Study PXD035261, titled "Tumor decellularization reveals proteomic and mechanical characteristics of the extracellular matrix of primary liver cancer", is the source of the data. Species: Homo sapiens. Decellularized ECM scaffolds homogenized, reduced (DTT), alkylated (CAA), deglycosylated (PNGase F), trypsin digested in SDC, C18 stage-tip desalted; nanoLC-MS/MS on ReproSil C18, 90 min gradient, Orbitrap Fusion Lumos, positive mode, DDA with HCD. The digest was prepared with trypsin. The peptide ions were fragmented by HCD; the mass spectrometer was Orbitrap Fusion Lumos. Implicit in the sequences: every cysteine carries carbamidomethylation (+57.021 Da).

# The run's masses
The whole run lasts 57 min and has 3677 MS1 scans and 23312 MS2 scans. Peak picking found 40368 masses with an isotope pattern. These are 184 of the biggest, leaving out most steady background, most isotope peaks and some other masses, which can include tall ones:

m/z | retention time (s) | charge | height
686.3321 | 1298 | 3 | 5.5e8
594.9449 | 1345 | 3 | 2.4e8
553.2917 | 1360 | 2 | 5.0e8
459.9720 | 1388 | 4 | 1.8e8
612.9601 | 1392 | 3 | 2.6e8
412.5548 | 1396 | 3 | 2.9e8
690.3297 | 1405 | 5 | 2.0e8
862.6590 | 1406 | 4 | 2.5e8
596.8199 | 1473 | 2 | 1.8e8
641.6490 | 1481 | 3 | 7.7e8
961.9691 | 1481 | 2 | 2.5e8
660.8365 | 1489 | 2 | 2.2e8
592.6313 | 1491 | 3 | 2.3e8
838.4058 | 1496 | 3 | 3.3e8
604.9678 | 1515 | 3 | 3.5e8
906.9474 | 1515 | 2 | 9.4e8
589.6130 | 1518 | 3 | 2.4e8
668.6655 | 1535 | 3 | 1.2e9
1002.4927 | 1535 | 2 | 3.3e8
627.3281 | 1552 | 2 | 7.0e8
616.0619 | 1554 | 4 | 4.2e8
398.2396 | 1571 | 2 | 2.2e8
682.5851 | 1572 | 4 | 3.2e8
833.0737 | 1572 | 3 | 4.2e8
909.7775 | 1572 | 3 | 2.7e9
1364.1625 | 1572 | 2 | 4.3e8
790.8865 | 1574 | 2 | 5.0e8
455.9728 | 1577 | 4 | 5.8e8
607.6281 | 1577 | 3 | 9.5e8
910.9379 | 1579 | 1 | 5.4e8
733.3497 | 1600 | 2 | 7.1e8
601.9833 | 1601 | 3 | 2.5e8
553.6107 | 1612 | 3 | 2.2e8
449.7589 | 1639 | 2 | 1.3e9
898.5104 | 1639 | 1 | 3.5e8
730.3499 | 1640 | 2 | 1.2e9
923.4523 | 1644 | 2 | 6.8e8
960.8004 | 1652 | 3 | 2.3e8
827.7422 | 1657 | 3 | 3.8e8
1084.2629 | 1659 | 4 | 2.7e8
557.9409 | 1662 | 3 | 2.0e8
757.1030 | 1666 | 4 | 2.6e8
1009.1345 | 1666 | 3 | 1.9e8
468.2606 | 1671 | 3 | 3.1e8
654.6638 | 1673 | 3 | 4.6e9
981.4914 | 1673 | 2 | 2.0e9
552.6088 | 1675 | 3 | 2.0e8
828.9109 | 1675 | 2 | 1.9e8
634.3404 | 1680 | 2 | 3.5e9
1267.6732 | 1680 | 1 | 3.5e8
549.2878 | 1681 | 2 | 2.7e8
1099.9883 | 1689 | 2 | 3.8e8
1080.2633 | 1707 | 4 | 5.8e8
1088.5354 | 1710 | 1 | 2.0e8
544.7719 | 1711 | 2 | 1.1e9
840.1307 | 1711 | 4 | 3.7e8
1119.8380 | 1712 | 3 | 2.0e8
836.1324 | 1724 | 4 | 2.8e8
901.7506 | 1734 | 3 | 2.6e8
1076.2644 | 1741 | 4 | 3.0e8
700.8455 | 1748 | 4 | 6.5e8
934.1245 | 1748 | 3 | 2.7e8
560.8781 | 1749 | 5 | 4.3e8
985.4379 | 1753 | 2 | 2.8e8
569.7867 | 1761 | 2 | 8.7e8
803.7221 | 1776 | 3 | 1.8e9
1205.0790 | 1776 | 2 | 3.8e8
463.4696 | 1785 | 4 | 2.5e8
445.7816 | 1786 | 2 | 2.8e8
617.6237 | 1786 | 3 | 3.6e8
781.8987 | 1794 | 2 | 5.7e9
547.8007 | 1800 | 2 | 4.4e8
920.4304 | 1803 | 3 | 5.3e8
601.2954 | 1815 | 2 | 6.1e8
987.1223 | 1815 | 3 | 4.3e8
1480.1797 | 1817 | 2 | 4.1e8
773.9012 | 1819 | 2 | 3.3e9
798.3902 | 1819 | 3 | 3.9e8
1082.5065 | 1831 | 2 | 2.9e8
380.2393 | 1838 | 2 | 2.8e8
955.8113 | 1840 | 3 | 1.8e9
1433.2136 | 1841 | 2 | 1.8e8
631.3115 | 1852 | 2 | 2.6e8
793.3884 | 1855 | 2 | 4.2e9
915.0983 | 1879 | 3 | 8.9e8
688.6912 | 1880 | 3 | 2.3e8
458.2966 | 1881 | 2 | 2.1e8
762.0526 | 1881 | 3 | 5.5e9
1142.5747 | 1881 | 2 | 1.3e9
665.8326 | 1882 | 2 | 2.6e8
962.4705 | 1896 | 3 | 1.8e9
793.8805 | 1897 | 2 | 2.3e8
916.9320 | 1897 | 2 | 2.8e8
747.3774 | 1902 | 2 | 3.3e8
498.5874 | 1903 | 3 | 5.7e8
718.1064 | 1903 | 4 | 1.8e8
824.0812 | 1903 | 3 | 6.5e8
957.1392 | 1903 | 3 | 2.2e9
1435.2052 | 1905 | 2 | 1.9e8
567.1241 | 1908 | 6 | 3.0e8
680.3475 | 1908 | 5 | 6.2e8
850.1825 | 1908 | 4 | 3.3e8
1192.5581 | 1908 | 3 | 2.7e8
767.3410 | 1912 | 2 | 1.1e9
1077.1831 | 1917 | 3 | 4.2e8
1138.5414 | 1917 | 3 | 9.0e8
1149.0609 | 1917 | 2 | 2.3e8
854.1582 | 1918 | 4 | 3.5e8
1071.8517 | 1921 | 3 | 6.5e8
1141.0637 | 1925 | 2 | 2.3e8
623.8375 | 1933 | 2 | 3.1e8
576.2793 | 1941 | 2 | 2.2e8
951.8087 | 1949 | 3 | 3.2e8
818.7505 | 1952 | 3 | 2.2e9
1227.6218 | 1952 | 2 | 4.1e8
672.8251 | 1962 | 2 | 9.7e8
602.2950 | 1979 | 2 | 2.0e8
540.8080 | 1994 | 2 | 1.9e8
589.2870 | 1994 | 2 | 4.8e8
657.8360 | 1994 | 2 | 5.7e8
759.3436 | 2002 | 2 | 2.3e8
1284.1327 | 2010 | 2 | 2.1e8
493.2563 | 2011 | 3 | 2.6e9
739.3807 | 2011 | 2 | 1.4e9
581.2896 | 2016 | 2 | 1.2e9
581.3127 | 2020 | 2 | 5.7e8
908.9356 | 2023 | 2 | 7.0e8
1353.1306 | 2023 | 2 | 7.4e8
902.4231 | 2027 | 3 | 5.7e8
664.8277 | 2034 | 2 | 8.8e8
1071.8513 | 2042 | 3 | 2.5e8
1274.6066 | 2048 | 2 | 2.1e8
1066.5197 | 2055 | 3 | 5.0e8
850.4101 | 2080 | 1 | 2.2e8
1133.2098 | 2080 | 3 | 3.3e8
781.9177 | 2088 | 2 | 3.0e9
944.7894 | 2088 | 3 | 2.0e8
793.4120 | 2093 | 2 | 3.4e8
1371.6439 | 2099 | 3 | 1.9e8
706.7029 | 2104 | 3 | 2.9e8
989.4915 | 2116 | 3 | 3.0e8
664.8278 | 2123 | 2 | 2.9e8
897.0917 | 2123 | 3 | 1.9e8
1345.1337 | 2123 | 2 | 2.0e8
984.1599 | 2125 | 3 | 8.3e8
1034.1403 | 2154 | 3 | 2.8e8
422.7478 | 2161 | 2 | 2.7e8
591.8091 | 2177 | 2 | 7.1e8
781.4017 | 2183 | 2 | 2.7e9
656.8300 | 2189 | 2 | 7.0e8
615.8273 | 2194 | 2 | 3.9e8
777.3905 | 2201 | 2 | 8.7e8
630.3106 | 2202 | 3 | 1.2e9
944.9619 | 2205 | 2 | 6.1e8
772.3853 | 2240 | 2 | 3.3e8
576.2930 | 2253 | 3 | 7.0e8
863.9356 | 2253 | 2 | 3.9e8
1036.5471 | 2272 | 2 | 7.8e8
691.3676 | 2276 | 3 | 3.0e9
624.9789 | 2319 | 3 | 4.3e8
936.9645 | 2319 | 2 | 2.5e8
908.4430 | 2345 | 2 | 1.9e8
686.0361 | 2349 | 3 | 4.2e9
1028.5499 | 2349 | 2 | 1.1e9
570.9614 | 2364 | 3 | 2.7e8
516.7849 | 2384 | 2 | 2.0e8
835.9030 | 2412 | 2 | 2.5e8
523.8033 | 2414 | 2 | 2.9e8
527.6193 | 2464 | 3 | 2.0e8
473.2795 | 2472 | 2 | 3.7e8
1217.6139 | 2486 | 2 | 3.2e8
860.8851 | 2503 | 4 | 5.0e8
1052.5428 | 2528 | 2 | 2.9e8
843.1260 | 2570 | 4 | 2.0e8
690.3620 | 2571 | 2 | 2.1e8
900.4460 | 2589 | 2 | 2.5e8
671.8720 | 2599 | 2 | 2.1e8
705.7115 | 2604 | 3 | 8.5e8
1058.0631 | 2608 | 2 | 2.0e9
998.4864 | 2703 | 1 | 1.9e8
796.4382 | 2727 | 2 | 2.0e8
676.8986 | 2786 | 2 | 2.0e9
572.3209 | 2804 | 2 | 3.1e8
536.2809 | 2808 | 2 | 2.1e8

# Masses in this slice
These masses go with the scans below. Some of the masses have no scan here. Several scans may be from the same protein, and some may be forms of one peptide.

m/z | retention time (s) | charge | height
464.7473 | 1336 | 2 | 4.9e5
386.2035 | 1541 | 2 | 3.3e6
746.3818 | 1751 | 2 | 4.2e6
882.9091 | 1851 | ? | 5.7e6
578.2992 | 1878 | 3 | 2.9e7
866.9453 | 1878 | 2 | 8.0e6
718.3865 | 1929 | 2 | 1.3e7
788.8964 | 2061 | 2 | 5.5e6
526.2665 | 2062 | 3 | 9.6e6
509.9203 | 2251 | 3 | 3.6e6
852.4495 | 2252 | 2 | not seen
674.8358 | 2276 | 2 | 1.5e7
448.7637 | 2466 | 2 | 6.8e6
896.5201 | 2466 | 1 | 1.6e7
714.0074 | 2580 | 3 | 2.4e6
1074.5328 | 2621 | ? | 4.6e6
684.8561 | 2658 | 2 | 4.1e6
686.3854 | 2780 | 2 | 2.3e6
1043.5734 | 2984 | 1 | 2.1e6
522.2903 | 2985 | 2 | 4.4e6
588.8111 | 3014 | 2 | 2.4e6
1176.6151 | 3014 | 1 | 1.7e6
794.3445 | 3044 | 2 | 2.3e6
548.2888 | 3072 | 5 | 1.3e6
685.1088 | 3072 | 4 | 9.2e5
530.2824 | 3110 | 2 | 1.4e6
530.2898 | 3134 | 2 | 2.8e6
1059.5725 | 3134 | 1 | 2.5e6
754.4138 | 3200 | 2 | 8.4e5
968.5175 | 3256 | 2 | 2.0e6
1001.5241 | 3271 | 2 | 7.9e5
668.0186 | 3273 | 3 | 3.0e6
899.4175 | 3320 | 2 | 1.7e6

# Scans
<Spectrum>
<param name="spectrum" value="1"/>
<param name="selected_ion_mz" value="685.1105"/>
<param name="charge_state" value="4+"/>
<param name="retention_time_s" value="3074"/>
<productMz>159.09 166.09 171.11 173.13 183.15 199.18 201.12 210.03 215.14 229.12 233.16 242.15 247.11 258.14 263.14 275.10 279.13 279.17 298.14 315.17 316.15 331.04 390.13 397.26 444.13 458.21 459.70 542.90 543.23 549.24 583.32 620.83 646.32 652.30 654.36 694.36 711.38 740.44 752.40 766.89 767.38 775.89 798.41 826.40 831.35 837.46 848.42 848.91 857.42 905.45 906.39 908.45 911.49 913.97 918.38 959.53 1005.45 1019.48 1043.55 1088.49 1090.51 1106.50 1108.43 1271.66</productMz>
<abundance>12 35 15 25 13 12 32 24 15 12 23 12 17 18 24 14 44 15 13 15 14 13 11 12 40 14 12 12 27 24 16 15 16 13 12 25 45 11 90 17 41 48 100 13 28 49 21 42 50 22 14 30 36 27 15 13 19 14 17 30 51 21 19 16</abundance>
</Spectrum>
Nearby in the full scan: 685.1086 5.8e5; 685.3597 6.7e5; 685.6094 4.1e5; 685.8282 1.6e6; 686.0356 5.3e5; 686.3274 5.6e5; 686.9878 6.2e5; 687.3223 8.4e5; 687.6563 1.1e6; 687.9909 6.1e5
Peptide call: QAKEERTFHIFYYLLSGAGEHLK
Reliability: 90%
Protein: Myosin-9 (MYH9, P35579)
Peak identities:
258.14 → internal LSG
397.26 → y_3+
583.32 → y_5+
620.83 → b_10++
654.36 → y_6+
694.36 → b_11++
711.38 → y_7+
766.89 → b_12-H2O++
767.38 → b_12-NH3++
775.89 → b_12++
798.41 → y_8+
826.40 → b_7-NH3+
848.42 → b_13-H2O++
848.91 → b_13-NH3++
857.42 → b_13++
905.45 → b_14-NH3++
911.49 → y_9+
913.97 → b_14++

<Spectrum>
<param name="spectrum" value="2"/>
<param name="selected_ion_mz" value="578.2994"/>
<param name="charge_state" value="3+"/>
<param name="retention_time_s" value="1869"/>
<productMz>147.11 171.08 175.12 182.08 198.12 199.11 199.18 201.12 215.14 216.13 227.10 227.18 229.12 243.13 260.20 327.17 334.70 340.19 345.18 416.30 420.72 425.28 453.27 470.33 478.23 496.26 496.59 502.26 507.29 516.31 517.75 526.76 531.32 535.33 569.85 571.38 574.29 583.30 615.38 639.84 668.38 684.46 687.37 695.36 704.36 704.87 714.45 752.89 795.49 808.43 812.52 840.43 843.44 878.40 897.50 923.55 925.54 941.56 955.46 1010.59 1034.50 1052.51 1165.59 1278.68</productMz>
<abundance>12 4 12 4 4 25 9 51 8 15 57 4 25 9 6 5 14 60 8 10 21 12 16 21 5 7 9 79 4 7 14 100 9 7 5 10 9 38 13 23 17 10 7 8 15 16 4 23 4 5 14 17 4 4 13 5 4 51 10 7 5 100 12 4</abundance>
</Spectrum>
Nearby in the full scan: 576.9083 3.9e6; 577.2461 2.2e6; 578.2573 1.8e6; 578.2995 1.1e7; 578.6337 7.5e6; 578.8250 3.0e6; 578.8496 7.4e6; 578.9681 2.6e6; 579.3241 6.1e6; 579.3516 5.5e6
Peptide call: VEPEILPDGDHDLKR
Reliability: 99%
Protein: Fructose-bisphosphate aldolase A (ALDOA, P04075) (or a close relative)
Peak identities:
175.12 → y_1+
199.11 → internal EP-CO
199.18 → internal IL-CO
201.12 → a_2+
215.14 → internal EI-CO
227.10 → internal EP
227.18 → internal IL
229.12 → b_2+
243.13 → internal EI
334.70 → y_5++
340.19 → internal PEI
416.30 → y_3+
420.72 → y_7++
453.27 → internal PEIL
478.23 → y_8++
502.26 → y_13+++
517.75 → y_9-H2O++
526.76 → y_9++
531.32 → y_4+
583.30 → y_10++
639.84 → y_11++
668.38 → y_5+
695.36 → y_12-H2O++
704.36 → y_12++
704.87 → y_12++ iso1
752.89 → y_13++
840.43 → y_7+
955.46 → y_8+
1034.50 → y_9-H2O+
1052.51 → y_9+
1165.59 → y_10+
1278.68 → y_11+

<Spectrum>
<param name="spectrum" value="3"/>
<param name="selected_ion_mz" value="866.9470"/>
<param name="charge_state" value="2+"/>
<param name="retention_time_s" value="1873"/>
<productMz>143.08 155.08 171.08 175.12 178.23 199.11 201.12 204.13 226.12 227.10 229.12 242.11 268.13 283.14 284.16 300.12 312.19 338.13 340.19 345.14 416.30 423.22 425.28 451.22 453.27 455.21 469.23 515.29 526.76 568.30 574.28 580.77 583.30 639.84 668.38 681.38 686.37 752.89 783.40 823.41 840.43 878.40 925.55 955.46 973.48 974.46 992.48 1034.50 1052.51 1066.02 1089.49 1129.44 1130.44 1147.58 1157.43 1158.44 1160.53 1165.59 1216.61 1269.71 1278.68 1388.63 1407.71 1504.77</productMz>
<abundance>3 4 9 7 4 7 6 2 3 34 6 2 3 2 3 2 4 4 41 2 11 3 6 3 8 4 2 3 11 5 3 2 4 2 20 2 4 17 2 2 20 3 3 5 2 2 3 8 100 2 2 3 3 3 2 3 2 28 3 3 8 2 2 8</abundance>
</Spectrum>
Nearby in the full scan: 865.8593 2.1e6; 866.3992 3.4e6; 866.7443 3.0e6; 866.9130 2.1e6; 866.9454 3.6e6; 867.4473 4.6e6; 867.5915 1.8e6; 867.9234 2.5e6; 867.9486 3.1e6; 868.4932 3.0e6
Same neutral mass as scan 2, in a different charge state and at about the same time. Shared peaks include scan 2's y_8+, y_9+, y_9++, y_10+, y_10++, y_11+, y_11++ and y_13++.
Peptide call: VEPEILPDGDHDLKR
Reliability: 99%
Protein: Fructose-bisphosphate aldolase A (ALDOA, P04075) (or a close relative)
Peak identities:
175.12 → y_1+
199.11 → internal EP-CO
201.12 → a_2+
227.10 → internal EP
229.12 → b_2+
340.19 → internal PEI
416.30 → y_3+
453.27 → internal PEIL
455.21 → b_4+
469.23 → y_8-H2O++
526.76 → y_9++
568.30 → b_5+
583.30 → y_10++
639.84 → y_11++
668.38 → y_5+
681.38 → b_6+
752.89 → y_13++
783.40 → y_6+
823.41 → y_7-NH3+
840.43 → y_7+
955.46 → y_8+
1034.50 → y_9-H2O+
1052.51 → y_9+
1147.58 → y_10-H2O+
1165.59 → y_10+
1278.68 → y_11+
1407.71 → y_12+
1504.77 → y_13+

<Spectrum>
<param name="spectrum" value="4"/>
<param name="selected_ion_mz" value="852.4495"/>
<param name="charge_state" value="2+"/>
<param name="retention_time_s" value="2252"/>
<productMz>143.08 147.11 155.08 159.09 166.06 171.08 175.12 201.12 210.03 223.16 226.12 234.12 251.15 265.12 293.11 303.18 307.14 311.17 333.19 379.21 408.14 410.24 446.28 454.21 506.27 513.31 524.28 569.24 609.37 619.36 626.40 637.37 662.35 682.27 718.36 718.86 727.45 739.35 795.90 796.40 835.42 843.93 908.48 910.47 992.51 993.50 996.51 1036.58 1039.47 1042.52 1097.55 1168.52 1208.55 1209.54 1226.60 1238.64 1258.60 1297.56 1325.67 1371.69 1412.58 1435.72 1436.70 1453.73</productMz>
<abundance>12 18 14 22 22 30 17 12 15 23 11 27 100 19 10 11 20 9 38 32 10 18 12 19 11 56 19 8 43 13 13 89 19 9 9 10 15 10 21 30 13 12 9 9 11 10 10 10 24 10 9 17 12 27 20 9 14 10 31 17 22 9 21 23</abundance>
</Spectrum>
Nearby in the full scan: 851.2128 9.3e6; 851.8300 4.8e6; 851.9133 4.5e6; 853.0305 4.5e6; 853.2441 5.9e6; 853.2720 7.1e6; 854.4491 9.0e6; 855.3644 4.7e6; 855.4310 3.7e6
Peptide call: LHQSSDKFVSELWK
Reliability: 90%
Protein: Myosin-9 (MYH9, P35579)
Peak identities:
147.11 → y_1+
159.09 → Imm-W
223.16 → a_2+
251.15 → b_2+
333.19 → y_2+
379.21 → b_3+
446.28 → y_3+
662.35 → y_5+
718.36 → y_12-H2O++
718.86 → y_12-NH3++
795.90 → y_13++
796.40 → b_7+
843.93 → precursor-NH3++
908.48 → y_7+
1036.58 → y_8+
1042.52 → b_9+
1238.64 → y_10+
1258.60 → b_11+
1325.67 → y_11+
1371.69 → b_12+
1435.72 → y_12-H2O+
1436.70 → y_12-NH3+
1453.73 → y_12+

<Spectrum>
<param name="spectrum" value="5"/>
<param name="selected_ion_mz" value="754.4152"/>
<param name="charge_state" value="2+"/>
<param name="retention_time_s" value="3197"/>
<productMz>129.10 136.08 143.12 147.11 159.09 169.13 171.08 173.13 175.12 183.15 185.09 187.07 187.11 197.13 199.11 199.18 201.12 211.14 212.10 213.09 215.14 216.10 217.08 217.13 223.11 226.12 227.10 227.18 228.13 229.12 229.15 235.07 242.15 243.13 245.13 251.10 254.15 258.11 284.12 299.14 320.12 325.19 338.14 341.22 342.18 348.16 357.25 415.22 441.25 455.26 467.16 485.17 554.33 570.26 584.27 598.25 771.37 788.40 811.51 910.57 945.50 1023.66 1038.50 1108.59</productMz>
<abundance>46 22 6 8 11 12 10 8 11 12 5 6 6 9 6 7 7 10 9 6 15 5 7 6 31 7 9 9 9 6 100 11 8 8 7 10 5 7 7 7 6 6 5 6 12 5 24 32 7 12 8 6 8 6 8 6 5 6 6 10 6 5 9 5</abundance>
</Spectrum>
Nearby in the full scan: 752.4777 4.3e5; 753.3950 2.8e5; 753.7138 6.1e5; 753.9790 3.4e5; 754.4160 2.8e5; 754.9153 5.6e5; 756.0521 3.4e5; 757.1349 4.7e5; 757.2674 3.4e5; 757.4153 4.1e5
Peptide call: SYSM[Oxidation]IVNNLLKPI
Reliability: 99%
Protein: Calcyclin-binding protein (CACYBP, Q9HB71)
Peak identities:
136.08 → Imm-Y
211.14 → y_2-H2O+
223.11 → a_2+
229.15 → y_2+
251.10 → b_2+
320.12 → b_3-H2O+
338.14 → b_3+
341.22 → internal NLL
342.18 → internal NNL
348.16 → internal SM[Oxidation]I
357.25 → y_3+
441.25 → internal IVNN
455.26 → internal NNLL
467.16 → b_4-H2O+
485.17 → b_4+
570.26 → a_5+
598.25 → b_5+
811.51 → y_7+
910.57 → y_8+
1023.66 → y_9+
1038.50 → b_9+

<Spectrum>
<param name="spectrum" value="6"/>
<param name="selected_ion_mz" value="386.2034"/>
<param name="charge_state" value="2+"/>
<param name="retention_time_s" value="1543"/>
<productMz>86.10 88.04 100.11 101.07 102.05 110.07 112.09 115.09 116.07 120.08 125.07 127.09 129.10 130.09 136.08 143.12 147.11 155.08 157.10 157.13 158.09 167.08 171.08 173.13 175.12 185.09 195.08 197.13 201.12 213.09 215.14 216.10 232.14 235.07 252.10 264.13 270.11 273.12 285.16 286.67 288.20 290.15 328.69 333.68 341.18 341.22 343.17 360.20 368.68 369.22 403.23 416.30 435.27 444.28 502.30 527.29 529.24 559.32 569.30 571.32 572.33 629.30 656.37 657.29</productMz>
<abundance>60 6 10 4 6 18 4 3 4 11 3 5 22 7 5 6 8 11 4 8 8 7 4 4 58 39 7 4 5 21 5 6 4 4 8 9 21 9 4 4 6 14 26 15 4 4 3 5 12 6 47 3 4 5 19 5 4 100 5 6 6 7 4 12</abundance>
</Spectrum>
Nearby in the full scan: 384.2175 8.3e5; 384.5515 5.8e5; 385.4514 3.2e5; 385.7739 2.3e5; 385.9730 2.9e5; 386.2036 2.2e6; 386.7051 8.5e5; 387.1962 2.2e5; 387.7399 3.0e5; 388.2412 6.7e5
Peptide call: DPGVLDR
Reliability: 99%
Protein: Protein S100-A11 (S100A11, P31949)
Peak identities:
86.10 → Imm-L/I
88.04 → a_1+
112.09 → Imm-R-NH3
127.09 → internal PG-CO
129.10 → internal GV-CO
155.08 → internal PG
157.10 → internal GV
158.09 → y_1-NH3+
175.12 → y_1+
185.09 → a_2+
195.08 → b_2-H2O+
213.09 → b_2+
252.10 → b_3-H2O+
270.11 → b_3+
273.12 → y_2-NH3+
290.15 → y_2+
328.69 → y_6++
403.23 → y_3+
502.30 → y_4+
559.32 → y_5+
656.37 → y_6+

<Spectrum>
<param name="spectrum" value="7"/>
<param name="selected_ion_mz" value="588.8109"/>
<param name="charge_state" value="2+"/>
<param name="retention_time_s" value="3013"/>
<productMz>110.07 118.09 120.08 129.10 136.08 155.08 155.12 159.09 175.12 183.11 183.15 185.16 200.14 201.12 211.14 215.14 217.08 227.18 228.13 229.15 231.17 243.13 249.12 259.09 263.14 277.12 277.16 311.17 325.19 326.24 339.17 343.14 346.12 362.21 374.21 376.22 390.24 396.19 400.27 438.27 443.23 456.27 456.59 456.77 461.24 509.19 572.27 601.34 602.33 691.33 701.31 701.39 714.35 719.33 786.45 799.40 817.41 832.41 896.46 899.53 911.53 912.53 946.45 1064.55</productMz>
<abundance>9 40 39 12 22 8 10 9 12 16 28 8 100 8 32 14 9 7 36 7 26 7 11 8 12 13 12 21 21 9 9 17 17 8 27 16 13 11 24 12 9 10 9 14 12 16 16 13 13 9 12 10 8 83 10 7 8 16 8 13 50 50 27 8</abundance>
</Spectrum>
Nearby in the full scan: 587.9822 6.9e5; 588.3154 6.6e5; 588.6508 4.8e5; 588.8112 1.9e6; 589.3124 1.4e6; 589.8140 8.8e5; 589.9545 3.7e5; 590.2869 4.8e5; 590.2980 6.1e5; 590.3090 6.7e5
Peptide call: NLPIYSEEIV
Reliability: 99%
Protein: Myosin-9 (MYH9, P35579)
Peak identities:
118.09 → y_1+
136.08 → Imm-Y
200.14 → a_2+
228.13 → b_2+
231.17 → y_2+
325.19 → b_3+
346.12 → internal SEE
374.21 → internal PIY
438.27 → b_4+
461.24 → internal PIYS
509.19 → internal YSEE
601.34 → b_5+
719.33 → internal PIYSEE
799.40 → b_7-H2O+
817.41 → b_7+
946.45 → b_8+

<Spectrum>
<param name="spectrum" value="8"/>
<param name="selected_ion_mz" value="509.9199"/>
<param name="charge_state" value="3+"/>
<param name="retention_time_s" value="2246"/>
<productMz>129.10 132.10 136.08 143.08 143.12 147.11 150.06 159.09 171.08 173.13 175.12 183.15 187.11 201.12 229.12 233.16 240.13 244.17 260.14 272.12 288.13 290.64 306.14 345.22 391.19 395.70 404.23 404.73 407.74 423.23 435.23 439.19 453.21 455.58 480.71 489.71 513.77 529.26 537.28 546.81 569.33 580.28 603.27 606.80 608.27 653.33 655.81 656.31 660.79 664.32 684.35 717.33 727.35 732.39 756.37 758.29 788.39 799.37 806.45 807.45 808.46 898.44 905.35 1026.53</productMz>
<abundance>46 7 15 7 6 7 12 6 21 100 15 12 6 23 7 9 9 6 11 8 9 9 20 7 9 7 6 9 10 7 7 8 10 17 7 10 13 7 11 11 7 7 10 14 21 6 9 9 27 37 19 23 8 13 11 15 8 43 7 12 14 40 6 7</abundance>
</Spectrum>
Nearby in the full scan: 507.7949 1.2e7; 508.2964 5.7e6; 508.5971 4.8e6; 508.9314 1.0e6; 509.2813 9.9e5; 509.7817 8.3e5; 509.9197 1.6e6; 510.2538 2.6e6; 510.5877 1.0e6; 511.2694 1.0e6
Peptide call: SLDGEKVDFNTFR
Reliability: 99%
Protein: Glutathione peroxidase 2 (GPX2, P18283)
Peak identities:
173.13 → a_2+
175.12 → y_1+
201.12 → b_2+
260.14 → y_4-H2O++
423.23 → y_3+
513.77 → y_8++
537.28 → y_4+
606.80 → y_10++
655.81 → y_11-NH3++
656.31 → y_11-NH3++ iso1
664.32 → y_11++
684.35 → y_5+
799.37 → y_6+
898.44 → y_7+
1026.53 → y_8+

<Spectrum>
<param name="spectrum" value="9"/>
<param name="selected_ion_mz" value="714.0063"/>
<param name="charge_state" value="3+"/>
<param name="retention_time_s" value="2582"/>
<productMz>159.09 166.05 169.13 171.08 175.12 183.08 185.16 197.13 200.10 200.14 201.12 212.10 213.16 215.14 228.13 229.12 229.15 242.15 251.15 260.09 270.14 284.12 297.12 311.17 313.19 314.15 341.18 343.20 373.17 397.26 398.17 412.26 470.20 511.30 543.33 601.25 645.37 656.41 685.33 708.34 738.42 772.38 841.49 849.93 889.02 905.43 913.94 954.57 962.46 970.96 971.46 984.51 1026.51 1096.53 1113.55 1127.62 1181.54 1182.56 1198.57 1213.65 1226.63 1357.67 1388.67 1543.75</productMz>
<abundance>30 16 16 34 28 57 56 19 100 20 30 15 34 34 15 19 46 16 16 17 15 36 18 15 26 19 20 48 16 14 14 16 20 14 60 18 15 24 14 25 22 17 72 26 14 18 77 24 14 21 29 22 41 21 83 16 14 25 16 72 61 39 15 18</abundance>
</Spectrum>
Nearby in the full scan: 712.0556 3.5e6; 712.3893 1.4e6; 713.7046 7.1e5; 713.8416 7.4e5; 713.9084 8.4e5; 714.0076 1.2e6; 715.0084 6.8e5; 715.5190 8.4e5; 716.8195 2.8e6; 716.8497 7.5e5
Peptide call: AQNPGEWMLSCQNLNHLK
Reliability: 99%
Protein: Ceruloplasmin (CP, P00450)
Peak identities:
159.09 → Imm-W
183.08 → b_2-NH3+
200.10 → b_2+
284.12 → internal PGE
297.12 → b_3-NH3+
314.15 → b_3+
397.26 → y_3+
398.17 → internal NPGE
470.20 → internal PGEW
511.30 → y_4+
601.25 → internal PGEWM
708.34 → precursor-NH3+++
738.42 → y_6+
772.38 → y_12++
905.43 → y_15-NH3++
913.94 → y_15++
970.96 → y_16++
971.46 → y_16++ iso1
1026.51 → y_8+
1096.53 → y_9-NH3+
1113.55 → y_9+
1226.63 → y_10+
1357.67 → y_11+
1543.75 → y_12+

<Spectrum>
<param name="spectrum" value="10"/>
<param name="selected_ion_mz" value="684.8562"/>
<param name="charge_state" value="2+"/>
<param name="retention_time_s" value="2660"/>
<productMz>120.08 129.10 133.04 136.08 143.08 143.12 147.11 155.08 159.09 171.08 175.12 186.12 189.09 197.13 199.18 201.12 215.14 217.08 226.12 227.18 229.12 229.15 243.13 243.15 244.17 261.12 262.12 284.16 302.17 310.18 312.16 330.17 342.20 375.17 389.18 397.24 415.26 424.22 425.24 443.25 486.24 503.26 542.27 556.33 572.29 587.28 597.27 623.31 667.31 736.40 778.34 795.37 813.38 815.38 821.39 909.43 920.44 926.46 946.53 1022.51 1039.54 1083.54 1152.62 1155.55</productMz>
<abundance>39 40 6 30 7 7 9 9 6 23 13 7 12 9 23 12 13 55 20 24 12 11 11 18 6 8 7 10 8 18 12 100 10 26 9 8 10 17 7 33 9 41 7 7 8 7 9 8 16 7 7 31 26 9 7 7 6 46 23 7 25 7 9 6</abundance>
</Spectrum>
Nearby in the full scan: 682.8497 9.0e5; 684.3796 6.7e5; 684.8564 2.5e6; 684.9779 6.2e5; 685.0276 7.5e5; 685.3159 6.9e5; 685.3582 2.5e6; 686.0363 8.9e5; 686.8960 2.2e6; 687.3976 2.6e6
Peptide call: TDLLLEPYNKY
Reliability: 99%
Protein: Myosin-9 (MYH9, P35579)
Peak identities:
136.08 → Imm-Y
189.09 → a_2+
199.18 → internal LL-CO
201.12 → internal DL-CO
215.14 → internal LE-CO
217.08 → b_2+
227.18 → internal LL
229.12 → internal DL
243.13 → internal LE
243.15 → internal NK
261.12 → internal PY
302.17 → a_3+
310.18 → y_2+
312.16 → b_3-H2O+
330.17 → b_3+
342.20 → internal DLL
375.17 → internal PYN
415.26 → a_4+
424.22 → y_3+
425.24 → b_4-H2O+
443.25 → b_4+
503.26 → internal PYNK
556.33 → b_5+
587.28 → y_4+
667.31 → y_5-NH3+
795.37 → y_6-H2O+
813.38 → y_6+
909.43 → y_7-NH3+
926.46 → y_7+
1022.51 → y_8-NH3+
1039.54 → y_8+
1152.62 → y_9+

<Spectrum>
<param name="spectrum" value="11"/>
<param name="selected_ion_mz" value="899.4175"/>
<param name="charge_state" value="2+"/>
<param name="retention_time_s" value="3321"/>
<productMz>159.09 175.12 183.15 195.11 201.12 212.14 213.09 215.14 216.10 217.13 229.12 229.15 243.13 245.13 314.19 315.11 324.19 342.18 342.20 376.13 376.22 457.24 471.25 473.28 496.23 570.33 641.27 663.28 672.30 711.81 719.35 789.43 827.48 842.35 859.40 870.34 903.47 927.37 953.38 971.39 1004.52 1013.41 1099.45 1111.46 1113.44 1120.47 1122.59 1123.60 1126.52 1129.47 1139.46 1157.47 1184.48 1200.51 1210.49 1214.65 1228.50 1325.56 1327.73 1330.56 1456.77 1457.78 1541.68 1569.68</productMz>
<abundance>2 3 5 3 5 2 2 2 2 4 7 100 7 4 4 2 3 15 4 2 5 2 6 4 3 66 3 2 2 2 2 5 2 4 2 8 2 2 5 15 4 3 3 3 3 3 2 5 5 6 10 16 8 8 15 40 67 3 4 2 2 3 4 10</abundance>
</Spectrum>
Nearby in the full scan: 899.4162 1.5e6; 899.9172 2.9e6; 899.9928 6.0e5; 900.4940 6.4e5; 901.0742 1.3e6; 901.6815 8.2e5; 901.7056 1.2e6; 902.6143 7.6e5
Peptide call: SQCLEDHTWAPPFPI
Reliability: 99%
Protein: C4b-binding protein beta chain (C4BPB, P20851)
Peak identities:
159.09 → Imm-W
195.11 → internal PP
215.14 → internal LE-CO
216.10 → b_2+
217.13 → internal PF-CO
229.15 → y_2+
243.13 → internal LE
245.13 → internal PF
342.18 → internal PPF
376.13 → b_3+
376.22 → y_3+
473.28 → y_4+
496.23 → internal HTWA
570.33 → y_5+
663.28 → b_11++
711.81 → b_12++
842.35 → a_7+
870.34 → b_7+
953.38 → b_8-H2O+
971.39 → b_8+
1129.47 → a_9+
1139.46 → b_9-H2O+
1157.47 → b_9+
1200.51 → a_10+
1210.49 → b_10-H2O+
1228.50 → b_10+
1325.56 → b_11+
1541.68 → a_13+
1569.68 → b_13+

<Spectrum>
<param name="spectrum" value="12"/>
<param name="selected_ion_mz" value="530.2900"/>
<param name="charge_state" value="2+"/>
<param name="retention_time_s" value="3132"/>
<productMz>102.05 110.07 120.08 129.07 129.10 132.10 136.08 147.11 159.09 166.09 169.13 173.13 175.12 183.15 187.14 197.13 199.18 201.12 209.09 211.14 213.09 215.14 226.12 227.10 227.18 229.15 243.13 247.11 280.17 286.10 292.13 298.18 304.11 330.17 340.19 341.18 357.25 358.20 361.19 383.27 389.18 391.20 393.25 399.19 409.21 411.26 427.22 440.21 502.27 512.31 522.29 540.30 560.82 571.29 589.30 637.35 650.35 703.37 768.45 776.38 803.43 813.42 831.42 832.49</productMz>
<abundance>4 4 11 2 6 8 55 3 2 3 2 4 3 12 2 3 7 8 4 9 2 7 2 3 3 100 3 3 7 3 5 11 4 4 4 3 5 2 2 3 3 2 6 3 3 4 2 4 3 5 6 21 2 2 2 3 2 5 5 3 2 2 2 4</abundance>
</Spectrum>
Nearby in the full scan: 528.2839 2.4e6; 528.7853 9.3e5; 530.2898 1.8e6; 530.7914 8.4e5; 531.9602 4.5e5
Peptide call: GAYPLSIEPI
Reliability: 99%
Protein: Ceruloplasmin (CP, P00450)
Peak identities:
102.05 → Imm-E
129.07 → b_2+
132.10 → y_1+
136.08 → Imm-Y
173.13 → internal LS-CO
201.12 → internal LS
209.09 → internal EP-H2O
211.14 → y_2-H2O+
215.14 → internal IE-CO
227.10 → internal EP
229.15 → y_2+
243.13 → internal IE
280.17 → internal PLS-H2O
292.13 → b_3+
298.18 → internal PLS
330.17 → internal SIE
340.19 → y_3-H2O+
358.20 → y_3+
361.19 → a_4+
389.18 → b_4+
411.26 → internal PLSI
427.22 → internal SIEP
502.27 → b_5+
540.30 → y_5-H2O+
571.29 → b_6-H2O+
589.30 → b_6+
637.35 → internal PLSIEP
768.45 → y_7+
803.43 → a_8+
813.42 → b_8-H2O+
831.42 → b_8+

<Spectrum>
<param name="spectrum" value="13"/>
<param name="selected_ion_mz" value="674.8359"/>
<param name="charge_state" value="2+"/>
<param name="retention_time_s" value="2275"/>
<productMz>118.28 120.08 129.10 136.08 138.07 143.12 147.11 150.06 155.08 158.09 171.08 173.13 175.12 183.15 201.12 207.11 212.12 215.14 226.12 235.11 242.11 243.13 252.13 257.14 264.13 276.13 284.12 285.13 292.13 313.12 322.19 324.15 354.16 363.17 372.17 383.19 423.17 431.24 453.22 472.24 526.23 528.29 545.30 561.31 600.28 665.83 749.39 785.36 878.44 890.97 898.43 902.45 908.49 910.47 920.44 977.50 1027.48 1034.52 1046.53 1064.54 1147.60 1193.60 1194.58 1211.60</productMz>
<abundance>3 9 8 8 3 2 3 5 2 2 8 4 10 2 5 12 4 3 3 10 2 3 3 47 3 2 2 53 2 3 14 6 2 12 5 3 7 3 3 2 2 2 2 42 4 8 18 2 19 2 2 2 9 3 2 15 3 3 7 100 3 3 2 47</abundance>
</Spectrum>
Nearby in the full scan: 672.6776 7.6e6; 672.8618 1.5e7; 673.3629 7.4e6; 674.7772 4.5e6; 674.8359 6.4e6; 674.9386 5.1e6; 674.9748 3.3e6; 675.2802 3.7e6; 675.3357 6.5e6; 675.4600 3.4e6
Peptide call: HFSVEGQLEFR
Reliability: 99%
Protein: Heat shock protein HSP 90-beta (HSP90AB1, P08238) (or a close relative)
Peak identities:
120.08 → Imm-F
158.09 → y_1-NH3+
175.12 → y_1+
207.11 → internal FS-CO
215.14 → internal LE-CO
235.11 → internal FS
243.13 → internal LE
257.14 → a_2+
285.13 → b_2+
322.19 → y_2+
354.16 → b_3-H2O+
372.17 → b_3+
453.22 → b_4-H2O+
600.28 → b_5+
665.83 → precursor-H2O++
749.39 → y_6+
785.36 → b_7+
878.44 → y_7+
898.43 → b_8+
977.50 → y_8+
1027.48 → b_9+
1046.53 → y_9-H2O+
1064.54 → y_9+
1193.60 → y_10-H2O+
1194.58 → y_10-NH3+
1211.60 → y_10+

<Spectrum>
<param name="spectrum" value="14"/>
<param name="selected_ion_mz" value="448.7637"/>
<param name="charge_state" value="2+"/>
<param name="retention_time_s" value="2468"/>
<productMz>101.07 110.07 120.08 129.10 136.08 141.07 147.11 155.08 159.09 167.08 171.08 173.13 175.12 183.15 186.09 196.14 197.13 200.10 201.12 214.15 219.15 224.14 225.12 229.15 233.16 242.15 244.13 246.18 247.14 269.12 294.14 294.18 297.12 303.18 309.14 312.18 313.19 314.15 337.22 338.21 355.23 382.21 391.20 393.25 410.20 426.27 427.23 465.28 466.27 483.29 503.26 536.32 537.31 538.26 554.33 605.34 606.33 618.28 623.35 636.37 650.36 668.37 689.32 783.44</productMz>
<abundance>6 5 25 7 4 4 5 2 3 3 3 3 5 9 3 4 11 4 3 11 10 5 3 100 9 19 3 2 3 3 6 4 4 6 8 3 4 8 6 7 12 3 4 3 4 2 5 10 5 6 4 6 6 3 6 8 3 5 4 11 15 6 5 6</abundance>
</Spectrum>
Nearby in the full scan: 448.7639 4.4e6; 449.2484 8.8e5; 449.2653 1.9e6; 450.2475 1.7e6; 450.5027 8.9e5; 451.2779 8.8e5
Peptide call: QLLQANPI
Reliability: 90%
Not ruled out: QIIQANPL (5%)
Protein: Myosin-9 (MYH9, P35579) (or a close relative)
Peak identities for the leading candidate:
101.07 → a_1+
186.09 → internal AN
200.10 → internal QA
214.15 → a_2+
224.14 → b_2-H2O+
225.12 → b_2-NH3+
229.15 → y_2+
242.15 → b_2+
313.19 → internal LQA
314.15 → internal QAN
337.22 → b_3-H2O+
338.21 → b_3-NH3+
355.23 → b_3+
426.27 → internal LLQA
427.23 → internal LQAN
465.28 → b_4-H2O+
466.27 → b_4-NH3+
483.29 → b_4+
536.32 → b_5-H2O+
537.31 → b_5-NH3+
554.33 → b_5+
650.36 → b_6-H2O+
668.37 → b_6+

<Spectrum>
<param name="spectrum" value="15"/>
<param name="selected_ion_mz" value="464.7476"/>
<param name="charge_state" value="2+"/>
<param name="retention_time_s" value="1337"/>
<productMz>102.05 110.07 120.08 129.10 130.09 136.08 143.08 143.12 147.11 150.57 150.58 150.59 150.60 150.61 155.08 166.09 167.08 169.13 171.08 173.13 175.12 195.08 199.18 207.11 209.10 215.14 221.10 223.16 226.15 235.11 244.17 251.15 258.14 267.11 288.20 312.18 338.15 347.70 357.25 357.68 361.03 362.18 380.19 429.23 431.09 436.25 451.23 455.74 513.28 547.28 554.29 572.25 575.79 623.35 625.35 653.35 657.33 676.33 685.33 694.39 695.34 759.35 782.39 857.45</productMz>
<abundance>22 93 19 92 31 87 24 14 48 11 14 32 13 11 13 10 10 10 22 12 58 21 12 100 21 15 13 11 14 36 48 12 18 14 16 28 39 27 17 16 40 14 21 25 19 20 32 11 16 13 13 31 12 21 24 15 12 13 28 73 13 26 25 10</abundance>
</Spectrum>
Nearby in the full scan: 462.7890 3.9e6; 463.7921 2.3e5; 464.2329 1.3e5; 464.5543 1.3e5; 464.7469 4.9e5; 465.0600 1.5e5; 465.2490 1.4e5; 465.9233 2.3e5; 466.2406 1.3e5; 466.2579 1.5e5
Peptide call: AYAHELPK
Reliability: 99%
Protein: Large ribosomal subunit protein uL18 (RPL5, P46777)
Peak identities:
102.05 → Imm-E
110.07 → Imm-H
129.10 → y_1-H2O+
130.09 → y_1-NH3+
136.08 → Imm-Y
147.11 → y_1+
207.11 → a_2+
209.10 → internal AH
226.15 → y_2-H2O+
235.11 → b_2+
244.17 → y_2+
267.11 → internal HE
312.18 → y_5++
338.15 → internal AHE
347.70 → y_6++
357.25 → y_3+
362.18 → internal HEL-H2O
380.19 → internal HEL
429.23 → y_7++
451.23 → internal AHEL
455.74 → precursor-H2O++
572.25 → b_5+
623.35 → y_5+
657.33 → a_6+
685.33 → b_6+
694.39 → y_6+
857.45 → y_7+

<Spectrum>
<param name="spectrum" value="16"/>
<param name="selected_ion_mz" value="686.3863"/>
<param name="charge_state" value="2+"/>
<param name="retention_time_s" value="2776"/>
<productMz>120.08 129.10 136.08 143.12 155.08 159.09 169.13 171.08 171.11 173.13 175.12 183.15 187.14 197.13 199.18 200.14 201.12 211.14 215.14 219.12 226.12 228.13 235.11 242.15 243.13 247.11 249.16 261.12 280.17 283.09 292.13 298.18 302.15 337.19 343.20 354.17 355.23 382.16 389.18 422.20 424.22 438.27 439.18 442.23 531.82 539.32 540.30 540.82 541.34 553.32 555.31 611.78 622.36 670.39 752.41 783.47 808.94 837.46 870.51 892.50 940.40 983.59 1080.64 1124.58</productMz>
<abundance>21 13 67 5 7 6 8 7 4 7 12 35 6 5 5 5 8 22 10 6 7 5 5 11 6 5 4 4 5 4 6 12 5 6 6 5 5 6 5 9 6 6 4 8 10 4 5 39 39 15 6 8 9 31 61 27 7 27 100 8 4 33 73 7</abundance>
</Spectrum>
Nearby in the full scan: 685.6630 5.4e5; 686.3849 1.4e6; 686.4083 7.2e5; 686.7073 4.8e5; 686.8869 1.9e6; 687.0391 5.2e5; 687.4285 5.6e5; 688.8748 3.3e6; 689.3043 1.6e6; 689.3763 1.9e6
Relative to scan 12, the neutral mass is about 312.19 Da heavier. Shared peaks include scan 12's b_3+ and b_4+. Shifted by that mass: scan 12's y_2+ to 541.34 (y_5+ here), y_3+ to 670.39 (y_6+ here), y_7+ to 1080.64 (y_10+ here).
Peptide call: GAYPLSIEPIGVR
Reliability: 99%
Protein: Ceruloplasmin (CP, P00450)
Peak identities:
136.08 → Imm-Y
143.12 → internal IG-CO
171.11 → internal IG
173.13 → internal LS-CO
175.12 → y_1+
183.15 → internal PL-CO
201.12 → internal LS
211.14 → internal PL
215.14 → internal IE-CO
235.11 → internal AY
243.13 → internal IE
261.12 → internal YP
280.17 → internal PLS-H2O
292.13 → b_3+
298.18 → internal PLS
389.18 → b_4+
531.82 → y_10-H2O++
540.30 → internal PLSIE
540.82 → y_10++
541.34 → y_5+
622.36 → y_11++
670.39 → y_6+
783.47 → y_7+
870.51 → y_8+
983.59 → y_9+
1080.64 → y_10+

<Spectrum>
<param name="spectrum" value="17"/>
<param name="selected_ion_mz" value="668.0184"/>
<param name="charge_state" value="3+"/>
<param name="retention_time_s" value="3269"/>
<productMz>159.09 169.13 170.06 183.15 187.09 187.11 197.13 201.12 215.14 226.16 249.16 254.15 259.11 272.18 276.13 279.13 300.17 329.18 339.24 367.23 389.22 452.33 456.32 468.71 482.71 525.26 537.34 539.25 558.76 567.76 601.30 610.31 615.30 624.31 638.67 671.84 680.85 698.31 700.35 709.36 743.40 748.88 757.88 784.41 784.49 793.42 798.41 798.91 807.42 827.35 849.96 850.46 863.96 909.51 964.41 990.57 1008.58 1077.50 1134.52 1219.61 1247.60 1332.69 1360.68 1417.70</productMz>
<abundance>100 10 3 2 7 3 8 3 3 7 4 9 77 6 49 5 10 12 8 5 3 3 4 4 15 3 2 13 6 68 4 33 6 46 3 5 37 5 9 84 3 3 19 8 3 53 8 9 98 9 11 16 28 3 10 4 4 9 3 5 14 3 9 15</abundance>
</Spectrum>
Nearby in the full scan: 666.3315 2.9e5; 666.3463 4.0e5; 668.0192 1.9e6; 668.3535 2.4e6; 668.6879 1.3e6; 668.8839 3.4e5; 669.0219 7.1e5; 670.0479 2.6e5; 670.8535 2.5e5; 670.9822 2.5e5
Peptide call: ERGPEEEHLGILGPVIWA
Reliability: 99%
Protein: Ceruloplasmin (CP, P00450)
Peak identities:
159.09 → Imm-W
169.13 → internal PV-CO
197.13 → internal PV
254.15 → internal GPV
272.18 → internal IW-CO
276.13 → y_2+
300.17 → internal IW
367.23 → internal LGPV
389.22 → y_3+
482.71 → b_8++
539.25 → b_9++
558.76 → b_10-H2O++
567.76 → b_10++
615.30 → b_11-H2O++
624.31 → b_11++
671.84 → b_12-H2O++
680.85 → b_12++
698.31 → b_6+
700.35 → b_13-H2O++
709.36 → b_13++
748.88 → b_14-H2O++
757.88 → b_14++
798.41 → b_15-H2O++
798.91 → b_15-H2O++ iso1
807.42 → b_15++
827.35 → b_7+
863.96 → b_16++
964.41 → b_8+
1077.50 → b_9+
1134.52 → b_10+
1219.61 → a_11+
1247.60 → b_11+
1332.69 → a_12+
1360.68 → b_12+
1417.70 → b_13+

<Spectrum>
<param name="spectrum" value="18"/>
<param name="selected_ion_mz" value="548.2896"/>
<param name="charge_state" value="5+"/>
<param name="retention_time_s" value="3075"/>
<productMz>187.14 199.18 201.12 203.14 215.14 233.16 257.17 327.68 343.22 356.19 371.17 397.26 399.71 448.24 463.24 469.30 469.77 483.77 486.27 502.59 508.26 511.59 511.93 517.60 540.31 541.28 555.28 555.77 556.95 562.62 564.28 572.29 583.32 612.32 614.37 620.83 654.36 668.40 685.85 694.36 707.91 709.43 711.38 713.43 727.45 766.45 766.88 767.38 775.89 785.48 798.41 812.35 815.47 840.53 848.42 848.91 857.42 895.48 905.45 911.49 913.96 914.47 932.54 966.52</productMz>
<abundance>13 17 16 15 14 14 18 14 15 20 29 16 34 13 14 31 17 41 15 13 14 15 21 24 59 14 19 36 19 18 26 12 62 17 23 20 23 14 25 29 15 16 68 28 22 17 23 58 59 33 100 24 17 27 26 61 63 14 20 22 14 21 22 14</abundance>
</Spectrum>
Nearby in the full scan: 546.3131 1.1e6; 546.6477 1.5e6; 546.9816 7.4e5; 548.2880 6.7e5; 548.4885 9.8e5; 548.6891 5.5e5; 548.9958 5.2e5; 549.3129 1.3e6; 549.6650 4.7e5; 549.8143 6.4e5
Same neutral mass as scan 1, in a different charge state and at about the same time. Shared peaks include that scan's b_13++, b_14++, y_3+, y_5+, y_6+, y_7+, y_8+ and y_9+.
Peptide call: QAKEERTFHIFYYLLSGAGEHLK
Reliability: 99%
Protein: Myosin-9 (MYH9, P35579)
Peak identities:
201.12 → internal LS
327.68 → y_6++
356.19 → y_7++
397.26 → y_3+
399.71 → y_8++
463.24 → b_11+++
517.60 → b_12+++
555.28 → b_9-H2O++
555.77 → b_9-NH3++
564.28 → b_9++
583.32 → y_5+
612.32 → b_10-NH3++
620.83 → b_10++
654.36 → y_6+
685.85 → b_11-NH3++
694.36 → b_11++
711.38 → y_7+
766.88 → b_12-H2O++
767.38 → b_12-NH3++
775.89 → b_12++
798.41 → y_8+
848.42 → b_13-H2O++
848.91 → b_13-NH3++
857.42 → b_13++
905.45 → b_14-NH3++
911.49 → y_9+
913.96 → b_14++
914.47 → b_14++ iso1

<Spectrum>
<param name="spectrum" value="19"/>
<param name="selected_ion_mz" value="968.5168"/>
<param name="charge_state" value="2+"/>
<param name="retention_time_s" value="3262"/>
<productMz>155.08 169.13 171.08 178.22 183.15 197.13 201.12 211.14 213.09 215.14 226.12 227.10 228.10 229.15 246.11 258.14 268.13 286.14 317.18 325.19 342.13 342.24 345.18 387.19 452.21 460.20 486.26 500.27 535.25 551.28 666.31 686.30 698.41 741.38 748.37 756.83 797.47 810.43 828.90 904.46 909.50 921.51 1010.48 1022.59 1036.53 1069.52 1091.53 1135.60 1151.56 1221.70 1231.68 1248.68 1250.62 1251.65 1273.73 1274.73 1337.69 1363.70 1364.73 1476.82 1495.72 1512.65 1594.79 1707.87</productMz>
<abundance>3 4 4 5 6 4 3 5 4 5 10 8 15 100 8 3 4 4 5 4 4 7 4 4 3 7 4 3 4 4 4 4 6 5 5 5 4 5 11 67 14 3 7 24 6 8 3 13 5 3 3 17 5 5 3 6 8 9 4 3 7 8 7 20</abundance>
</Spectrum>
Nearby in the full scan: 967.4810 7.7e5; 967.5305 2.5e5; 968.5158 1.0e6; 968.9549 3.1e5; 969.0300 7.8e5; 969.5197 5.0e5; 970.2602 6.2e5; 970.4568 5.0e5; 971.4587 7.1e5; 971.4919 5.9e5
Peptide call: SSAVDPEPQVKLEDVLPL
Reliability: 99%
Protein: Heterochromatin protein 1-binding protein 3 (HP1BP3, Q5SSJ5)
Peak identities:
211.14 → y_2-H2O+
228.10 → b_3-H2O+
229.15 → y_2+
246.11 → b_3+
258.14 → internal SAV
286.14 → internal AVD
317.18 → a_4+
325.19 → internal PQV
342.13 → internal DPE
342.24 → y_3+
345.18 → b_4+
452.21 → internal PEPQ
460.20 → b_5+
486.26 → internal KLED
551.28 → internal PEPQV
686.30 → b_7+
748.37 → b_14++
1010.48 → b_10+
1251.65 → b_12+
1476.82 → y_13+
1495.72 → b_14+
1594.79 → b_15+
1707.87 → b_16+

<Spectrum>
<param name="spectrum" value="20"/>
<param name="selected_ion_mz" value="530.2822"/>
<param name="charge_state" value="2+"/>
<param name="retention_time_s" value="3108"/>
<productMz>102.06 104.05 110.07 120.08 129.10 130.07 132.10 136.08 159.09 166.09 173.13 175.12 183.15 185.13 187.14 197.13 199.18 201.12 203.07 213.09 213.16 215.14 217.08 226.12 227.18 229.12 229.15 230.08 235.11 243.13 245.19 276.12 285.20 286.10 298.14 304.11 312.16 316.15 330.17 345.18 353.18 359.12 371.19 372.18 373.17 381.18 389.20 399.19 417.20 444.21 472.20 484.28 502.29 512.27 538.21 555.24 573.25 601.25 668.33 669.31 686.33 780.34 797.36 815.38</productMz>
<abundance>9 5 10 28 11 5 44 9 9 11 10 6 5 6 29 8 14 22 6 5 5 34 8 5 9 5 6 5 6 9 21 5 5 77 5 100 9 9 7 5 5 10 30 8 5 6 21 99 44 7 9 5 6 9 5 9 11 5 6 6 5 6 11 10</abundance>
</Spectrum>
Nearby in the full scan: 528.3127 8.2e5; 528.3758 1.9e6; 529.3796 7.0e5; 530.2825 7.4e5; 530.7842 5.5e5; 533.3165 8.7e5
Peptide call: TLNDELEII
Reliability: 99%
Protein: 60 kDa heat shock protein, mitochondrial (HSPD1, P10809)
Peak identities:
102.06 → Imm-E
132.10 → y_1+
187.14 → a_2+
197.13 → b_2-H2O+
215.14 → b_2+
227.18 → y_2-H2O+
245.19 → y_2+
312.16 → b_3-NH3+
359.12 → internal NDE
372.18 → internal ELE
444.21 → b_4+
472.20 → internal LNDE
555.24 → b_5-H2O+
573.25 → b_5+
668.33 → b_6-H2O+
669.31 → b_6-NH3+
686.33 → b_6+
797.36 → b_7-H2O+
815.38 → b_7+

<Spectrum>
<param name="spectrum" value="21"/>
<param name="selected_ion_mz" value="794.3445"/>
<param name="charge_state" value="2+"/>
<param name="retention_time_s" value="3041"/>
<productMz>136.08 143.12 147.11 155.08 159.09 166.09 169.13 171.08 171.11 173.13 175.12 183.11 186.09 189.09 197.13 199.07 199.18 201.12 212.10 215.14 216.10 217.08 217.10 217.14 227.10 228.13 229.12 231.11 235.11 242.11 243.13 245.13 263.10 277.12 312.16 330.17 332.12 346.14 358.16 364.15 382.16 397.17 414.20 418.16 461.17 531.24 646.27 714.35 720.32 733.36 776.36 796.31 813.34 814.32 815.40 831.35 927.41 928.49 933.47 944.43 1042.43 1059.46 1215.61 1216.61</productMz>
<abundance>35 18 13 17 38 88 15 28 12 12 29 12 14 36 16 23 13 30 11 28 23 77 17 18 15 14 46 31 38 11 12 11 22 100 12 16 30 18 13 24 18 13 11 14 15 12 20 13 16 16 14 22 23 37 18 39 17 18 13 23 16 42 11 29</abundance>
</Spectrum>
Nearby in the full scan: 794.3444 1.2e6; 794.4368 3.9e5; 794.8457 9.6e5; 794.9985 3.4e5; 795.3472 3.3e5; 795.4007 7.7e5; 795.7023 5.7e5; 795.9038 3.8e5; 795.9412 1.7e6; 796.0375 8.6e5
Peptide call: LDTNSDGQLDFSEF
Reliability: 99%
Protein: Protein S100-A11 (S100A11, P31949)
Peak identities:
166.09 → y_1+
201.12 → a_2+
229.12 → b_2+
277.12 → y_2-H2O+
312.16 → b_3-H2O+
330.17 → b_3+
364.15 → y_3-H2O+
382.16 → y_3+
414.20 → internal DGQL
418.16 → internal DTNS
531.24 → b_5+
646.27 → b_6+
813.34 → b_8-H2O+
814.32 → b_8-NH3+
831.35 → b_8+
927.41 → b_9-NH3+
944.43 → b_9+
1042.43 → b_10-NH3+
1059.46 → b_10+

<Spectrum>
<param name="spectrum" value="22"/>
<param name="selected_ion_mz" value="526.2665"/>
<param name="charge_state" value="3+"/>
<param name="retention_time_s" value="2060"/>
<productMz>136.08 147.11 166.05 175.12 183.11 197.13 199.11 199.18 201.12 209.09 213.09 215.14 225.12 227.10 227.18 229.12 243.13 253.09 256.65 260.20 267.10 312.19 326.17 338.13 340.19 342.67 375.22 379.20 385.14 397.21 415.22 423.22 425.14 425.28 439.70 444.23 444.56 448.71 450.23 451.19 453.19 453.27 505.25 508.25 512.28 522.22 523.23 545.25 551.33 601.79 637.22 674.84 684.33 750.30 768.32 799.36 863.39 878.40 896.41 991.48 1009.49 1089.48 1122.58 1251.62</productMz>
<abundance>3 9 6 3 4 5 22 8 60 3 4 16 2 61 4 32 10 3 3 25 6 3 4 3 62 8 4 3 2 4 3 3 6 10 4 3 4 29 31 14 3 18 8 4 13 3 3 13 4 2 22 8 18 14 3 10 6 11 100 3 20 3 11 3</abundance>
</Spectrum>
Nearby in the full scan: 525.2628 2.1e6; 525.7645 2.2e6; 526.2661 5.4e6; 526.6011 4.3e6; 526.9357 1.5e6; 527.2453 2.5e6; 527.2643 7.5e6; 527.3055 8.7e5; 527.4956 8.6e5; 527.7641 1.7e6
Against scan 2, the neutral mass is about 156.10 Da lighter. Shared peaks include scan 2's b_2+. Moved by the same mass, divided by the ion's charge: scan 2's y_3+ to 260.20 (y_2+ here), y_4+ to 375.22 (y_3+ here), y_5+ to 512.28 (y_4+ here), y_5++ to 256.65 (y_4++ here), y_7+ to 684.33 (y_6+ here).
Peptide call: VEPEILPDGDHDLK
Reliability: 99%
Protein: Fructose-bisphosphate aldolase A (ALDOA, P04075) (or a close relative)
Peak identities:
147.11 → y_1+
199.11 → internal EP-CO
199.18 → internal IL-CO
201.12 → a_2+
209.09 → internal EP-H2O
213.09 → internal PD
215.14 → internal EI-CO
225.12 → internal EI-H2O
227.10 → internal EP
227.18 → internal IL
229.12 → b_2+
243.13 → internal EI
253.09 → internal DH
256.65 → y_4++
260.20 → y_2+
326.17 → b_3+
340.19 → internal PEI
342.67 → y_6++
375.22 → y_3+
385.14 → internal PDGD
425.14 → internal DGDH
439.70 → y_8-H2O++
448.71 → y_8++
450.23 → y_12+++
453.27 → internal PEIL
505.25 → y_9++
512.28 → y_4+
601.79 → b_11++
637.22 → internal PDGDHD
674.84 → y_12++
684.33 → y_6+
799.36 → y_7+
878.40 → y_8-H2O+
896.41 → y_8+
991.48 → y_9-H2O+
1009.49 → y_9+
1122.58 → y_10+
1251.62 → y_11+

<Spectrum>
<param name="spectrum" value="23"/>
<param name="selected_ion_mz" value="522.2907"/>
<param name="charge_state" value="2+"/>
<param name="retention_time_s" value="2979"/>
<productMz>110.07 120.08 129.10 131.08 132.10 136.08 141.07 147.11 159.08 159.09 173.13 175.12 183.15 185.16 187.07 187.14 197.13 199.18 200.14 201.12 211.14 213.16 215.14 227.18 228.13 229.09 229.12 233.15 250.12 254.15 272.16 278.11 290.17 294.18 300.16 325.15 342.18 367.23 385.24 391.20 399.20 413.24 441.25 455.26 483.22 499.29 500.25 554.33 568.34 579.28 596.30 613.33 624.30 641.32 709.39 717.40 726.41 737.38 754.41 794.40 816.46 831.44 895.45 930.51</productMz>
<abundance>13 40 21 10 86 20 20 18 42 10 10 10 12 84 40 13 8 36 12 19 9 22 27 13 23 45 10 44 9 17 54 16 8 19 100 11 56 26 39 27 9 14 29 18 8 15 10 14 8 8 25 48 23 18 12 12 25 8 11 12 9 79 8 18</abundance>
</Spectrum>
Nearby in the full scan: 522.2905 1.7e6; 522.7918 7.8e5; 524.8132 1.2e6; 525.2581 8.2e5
Peptide call: ADLINNLGTI
Reliability: 99%
Protein: Heat shock protein HSP 90-beta (HSP90AB1, P08238) (or a close relative)
Peak identities:
132.10 → y_1+
159.08 → a_2+
187.07 → b_2+
199.18 → internal LI-CO
200.14 → internal IN-CO
201.12 → internal DL-CO
215.14 → y_2-H2O+
227.18 → internal LI
228.13 → internal IN
229.09 → internal NN
229.12 → internal DL
233.15 → y_2+
272.16 → a_3+
290.17 → y_3+
300.16 → b_3+
342.18 → internal INN
385.24 → y_4-H2O+
399.20 → internal NNLG
413.24 → b_4+
455.26 → internal LINN
499.29 → y_5-H2O+
613.33 → y_6-H2O+
624.30 → b_6-NH3+
641.32 → b_6+
726.41 → y_7-H2O+
737.38 → b_7-NH3+
754.41 → b_7+
794.40 → b_8-NH3+
895.45 → b_9-NH3+

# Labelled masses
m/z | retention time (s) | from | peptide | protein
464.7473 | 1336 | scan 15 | AYAHELPK | RPL5
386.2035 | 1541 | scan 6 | DPGVLDR | S100A11
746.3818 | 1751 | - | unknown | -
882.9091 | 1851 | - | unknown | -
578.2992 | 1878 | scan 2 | VEPEILPDGDHDLKR | ALDOA (or a close relative)
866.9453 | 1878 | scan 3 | VEPEILPDGDHDLKR | ALDOA (or a close relative)
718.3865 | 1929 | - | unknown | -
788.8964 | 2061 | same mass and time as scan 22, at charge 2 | VEPEILPDGDHDLK | ALDOA (or a close relative)
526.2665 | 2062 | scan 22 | VEPEILPDGDHDLK | ALDOA (or a close relative)
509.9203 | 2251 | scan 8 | SLDGEKVDFNTFR | GPX2
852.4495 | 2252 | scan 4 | LHQSSDKFVSELWK | MYH9
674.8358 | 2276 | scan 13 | HFSVEGQLEFR | HSP90AB1 (or a close relative)
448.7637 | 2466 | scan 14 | QLLQANPI | MYH9 (or a close relative)
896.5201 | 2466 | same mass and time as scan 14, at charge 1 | QLLQANPI | MYH9 (or a close relative)
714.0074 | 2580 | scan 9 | AQNPGEWMLSCQNLNHLK | CP
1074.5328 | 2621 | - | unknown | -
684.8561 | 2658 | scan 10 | TDLLLEPYNKY | MYH9
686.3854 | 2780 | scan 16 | GAYPLSIEPIGVR | CP
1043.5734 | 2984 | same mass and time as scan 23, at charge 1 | ADLINNLGTI | HSP90AB1 (or a close relative)
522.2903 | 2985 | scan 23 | ADLINNLGTI | HSP90AB1 (or a close relative)
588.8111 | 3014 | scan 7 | NLPIYSEEIV | MYH9
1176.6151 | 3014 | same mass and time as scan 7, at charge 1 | NLPIYSEEIV | MYH9
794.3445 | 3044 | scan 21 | LDTNSDGQLDFSEF | S100A11
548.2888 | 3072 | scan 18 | QAKEERTFHIFYYLLSGAGEHLK | MYH9
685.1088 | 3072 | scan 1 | QAKEERTFHIFYYLLSGAGEHLK | MYH9
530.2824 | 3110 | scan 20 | TLNDELEII | HSPD1
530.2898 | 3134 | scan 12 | GAYPLSIEPI | CP
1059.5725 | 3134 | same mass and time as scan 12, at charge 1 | GAYPLSIEPI | CP
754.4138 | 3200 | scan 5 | SYSM[Oxidation]IVNNLLKPI | CACYBP
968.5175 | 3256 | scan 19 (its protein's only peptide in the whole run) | SSAVDPEPQVKLEDVLPL | HP1BP3 (rests on one peptide)
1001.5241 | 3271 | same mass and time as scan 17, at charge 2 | ERGPEEEHLGILGPVIWA | CP
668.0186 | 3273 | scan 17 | ERGPEEEHLGILGPVIWA | CP
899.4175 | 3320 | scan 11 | SQCLEDHTWAPPFPI | C4BPB

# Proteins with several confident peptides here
- Scans 1, 4, 7, 10, 14 and 18: 5 peptides of Myosin-9 (MYH9, P35579). These scans cover residues 126-135, 210-217, 267-300 and 600-613 of its 1960 residues. 1 of the peptides could also come from a close relative.
- Scans 2, 3 and 22: 2 peptides of Fructose-bisphosphate aldolase A (ALDOA, P04075). These scans cover residues 187-201 of its 364 residues. Each could also come from a close relative.
- Scans 6 and 21: 2 peptides of Protein S100-A11 (S100A11, P31949). These scans cover residues 56-62 and 67-80 of its 105 residues.
- Scans 9, 12, 16 and 17: 4 peptides of Ceruloplasmin (CP, P00450). These scans cover residues 328-345, 438-455 and 469-481 of its 1065 residues.
- Scans 13 and 23: 2 peptides of Heat shock protein HSP 90-beta (HSP90AB1, P08238). These scans cover residues 96-105 and 320-330 of its 724 residues. Each could also come from a close relative.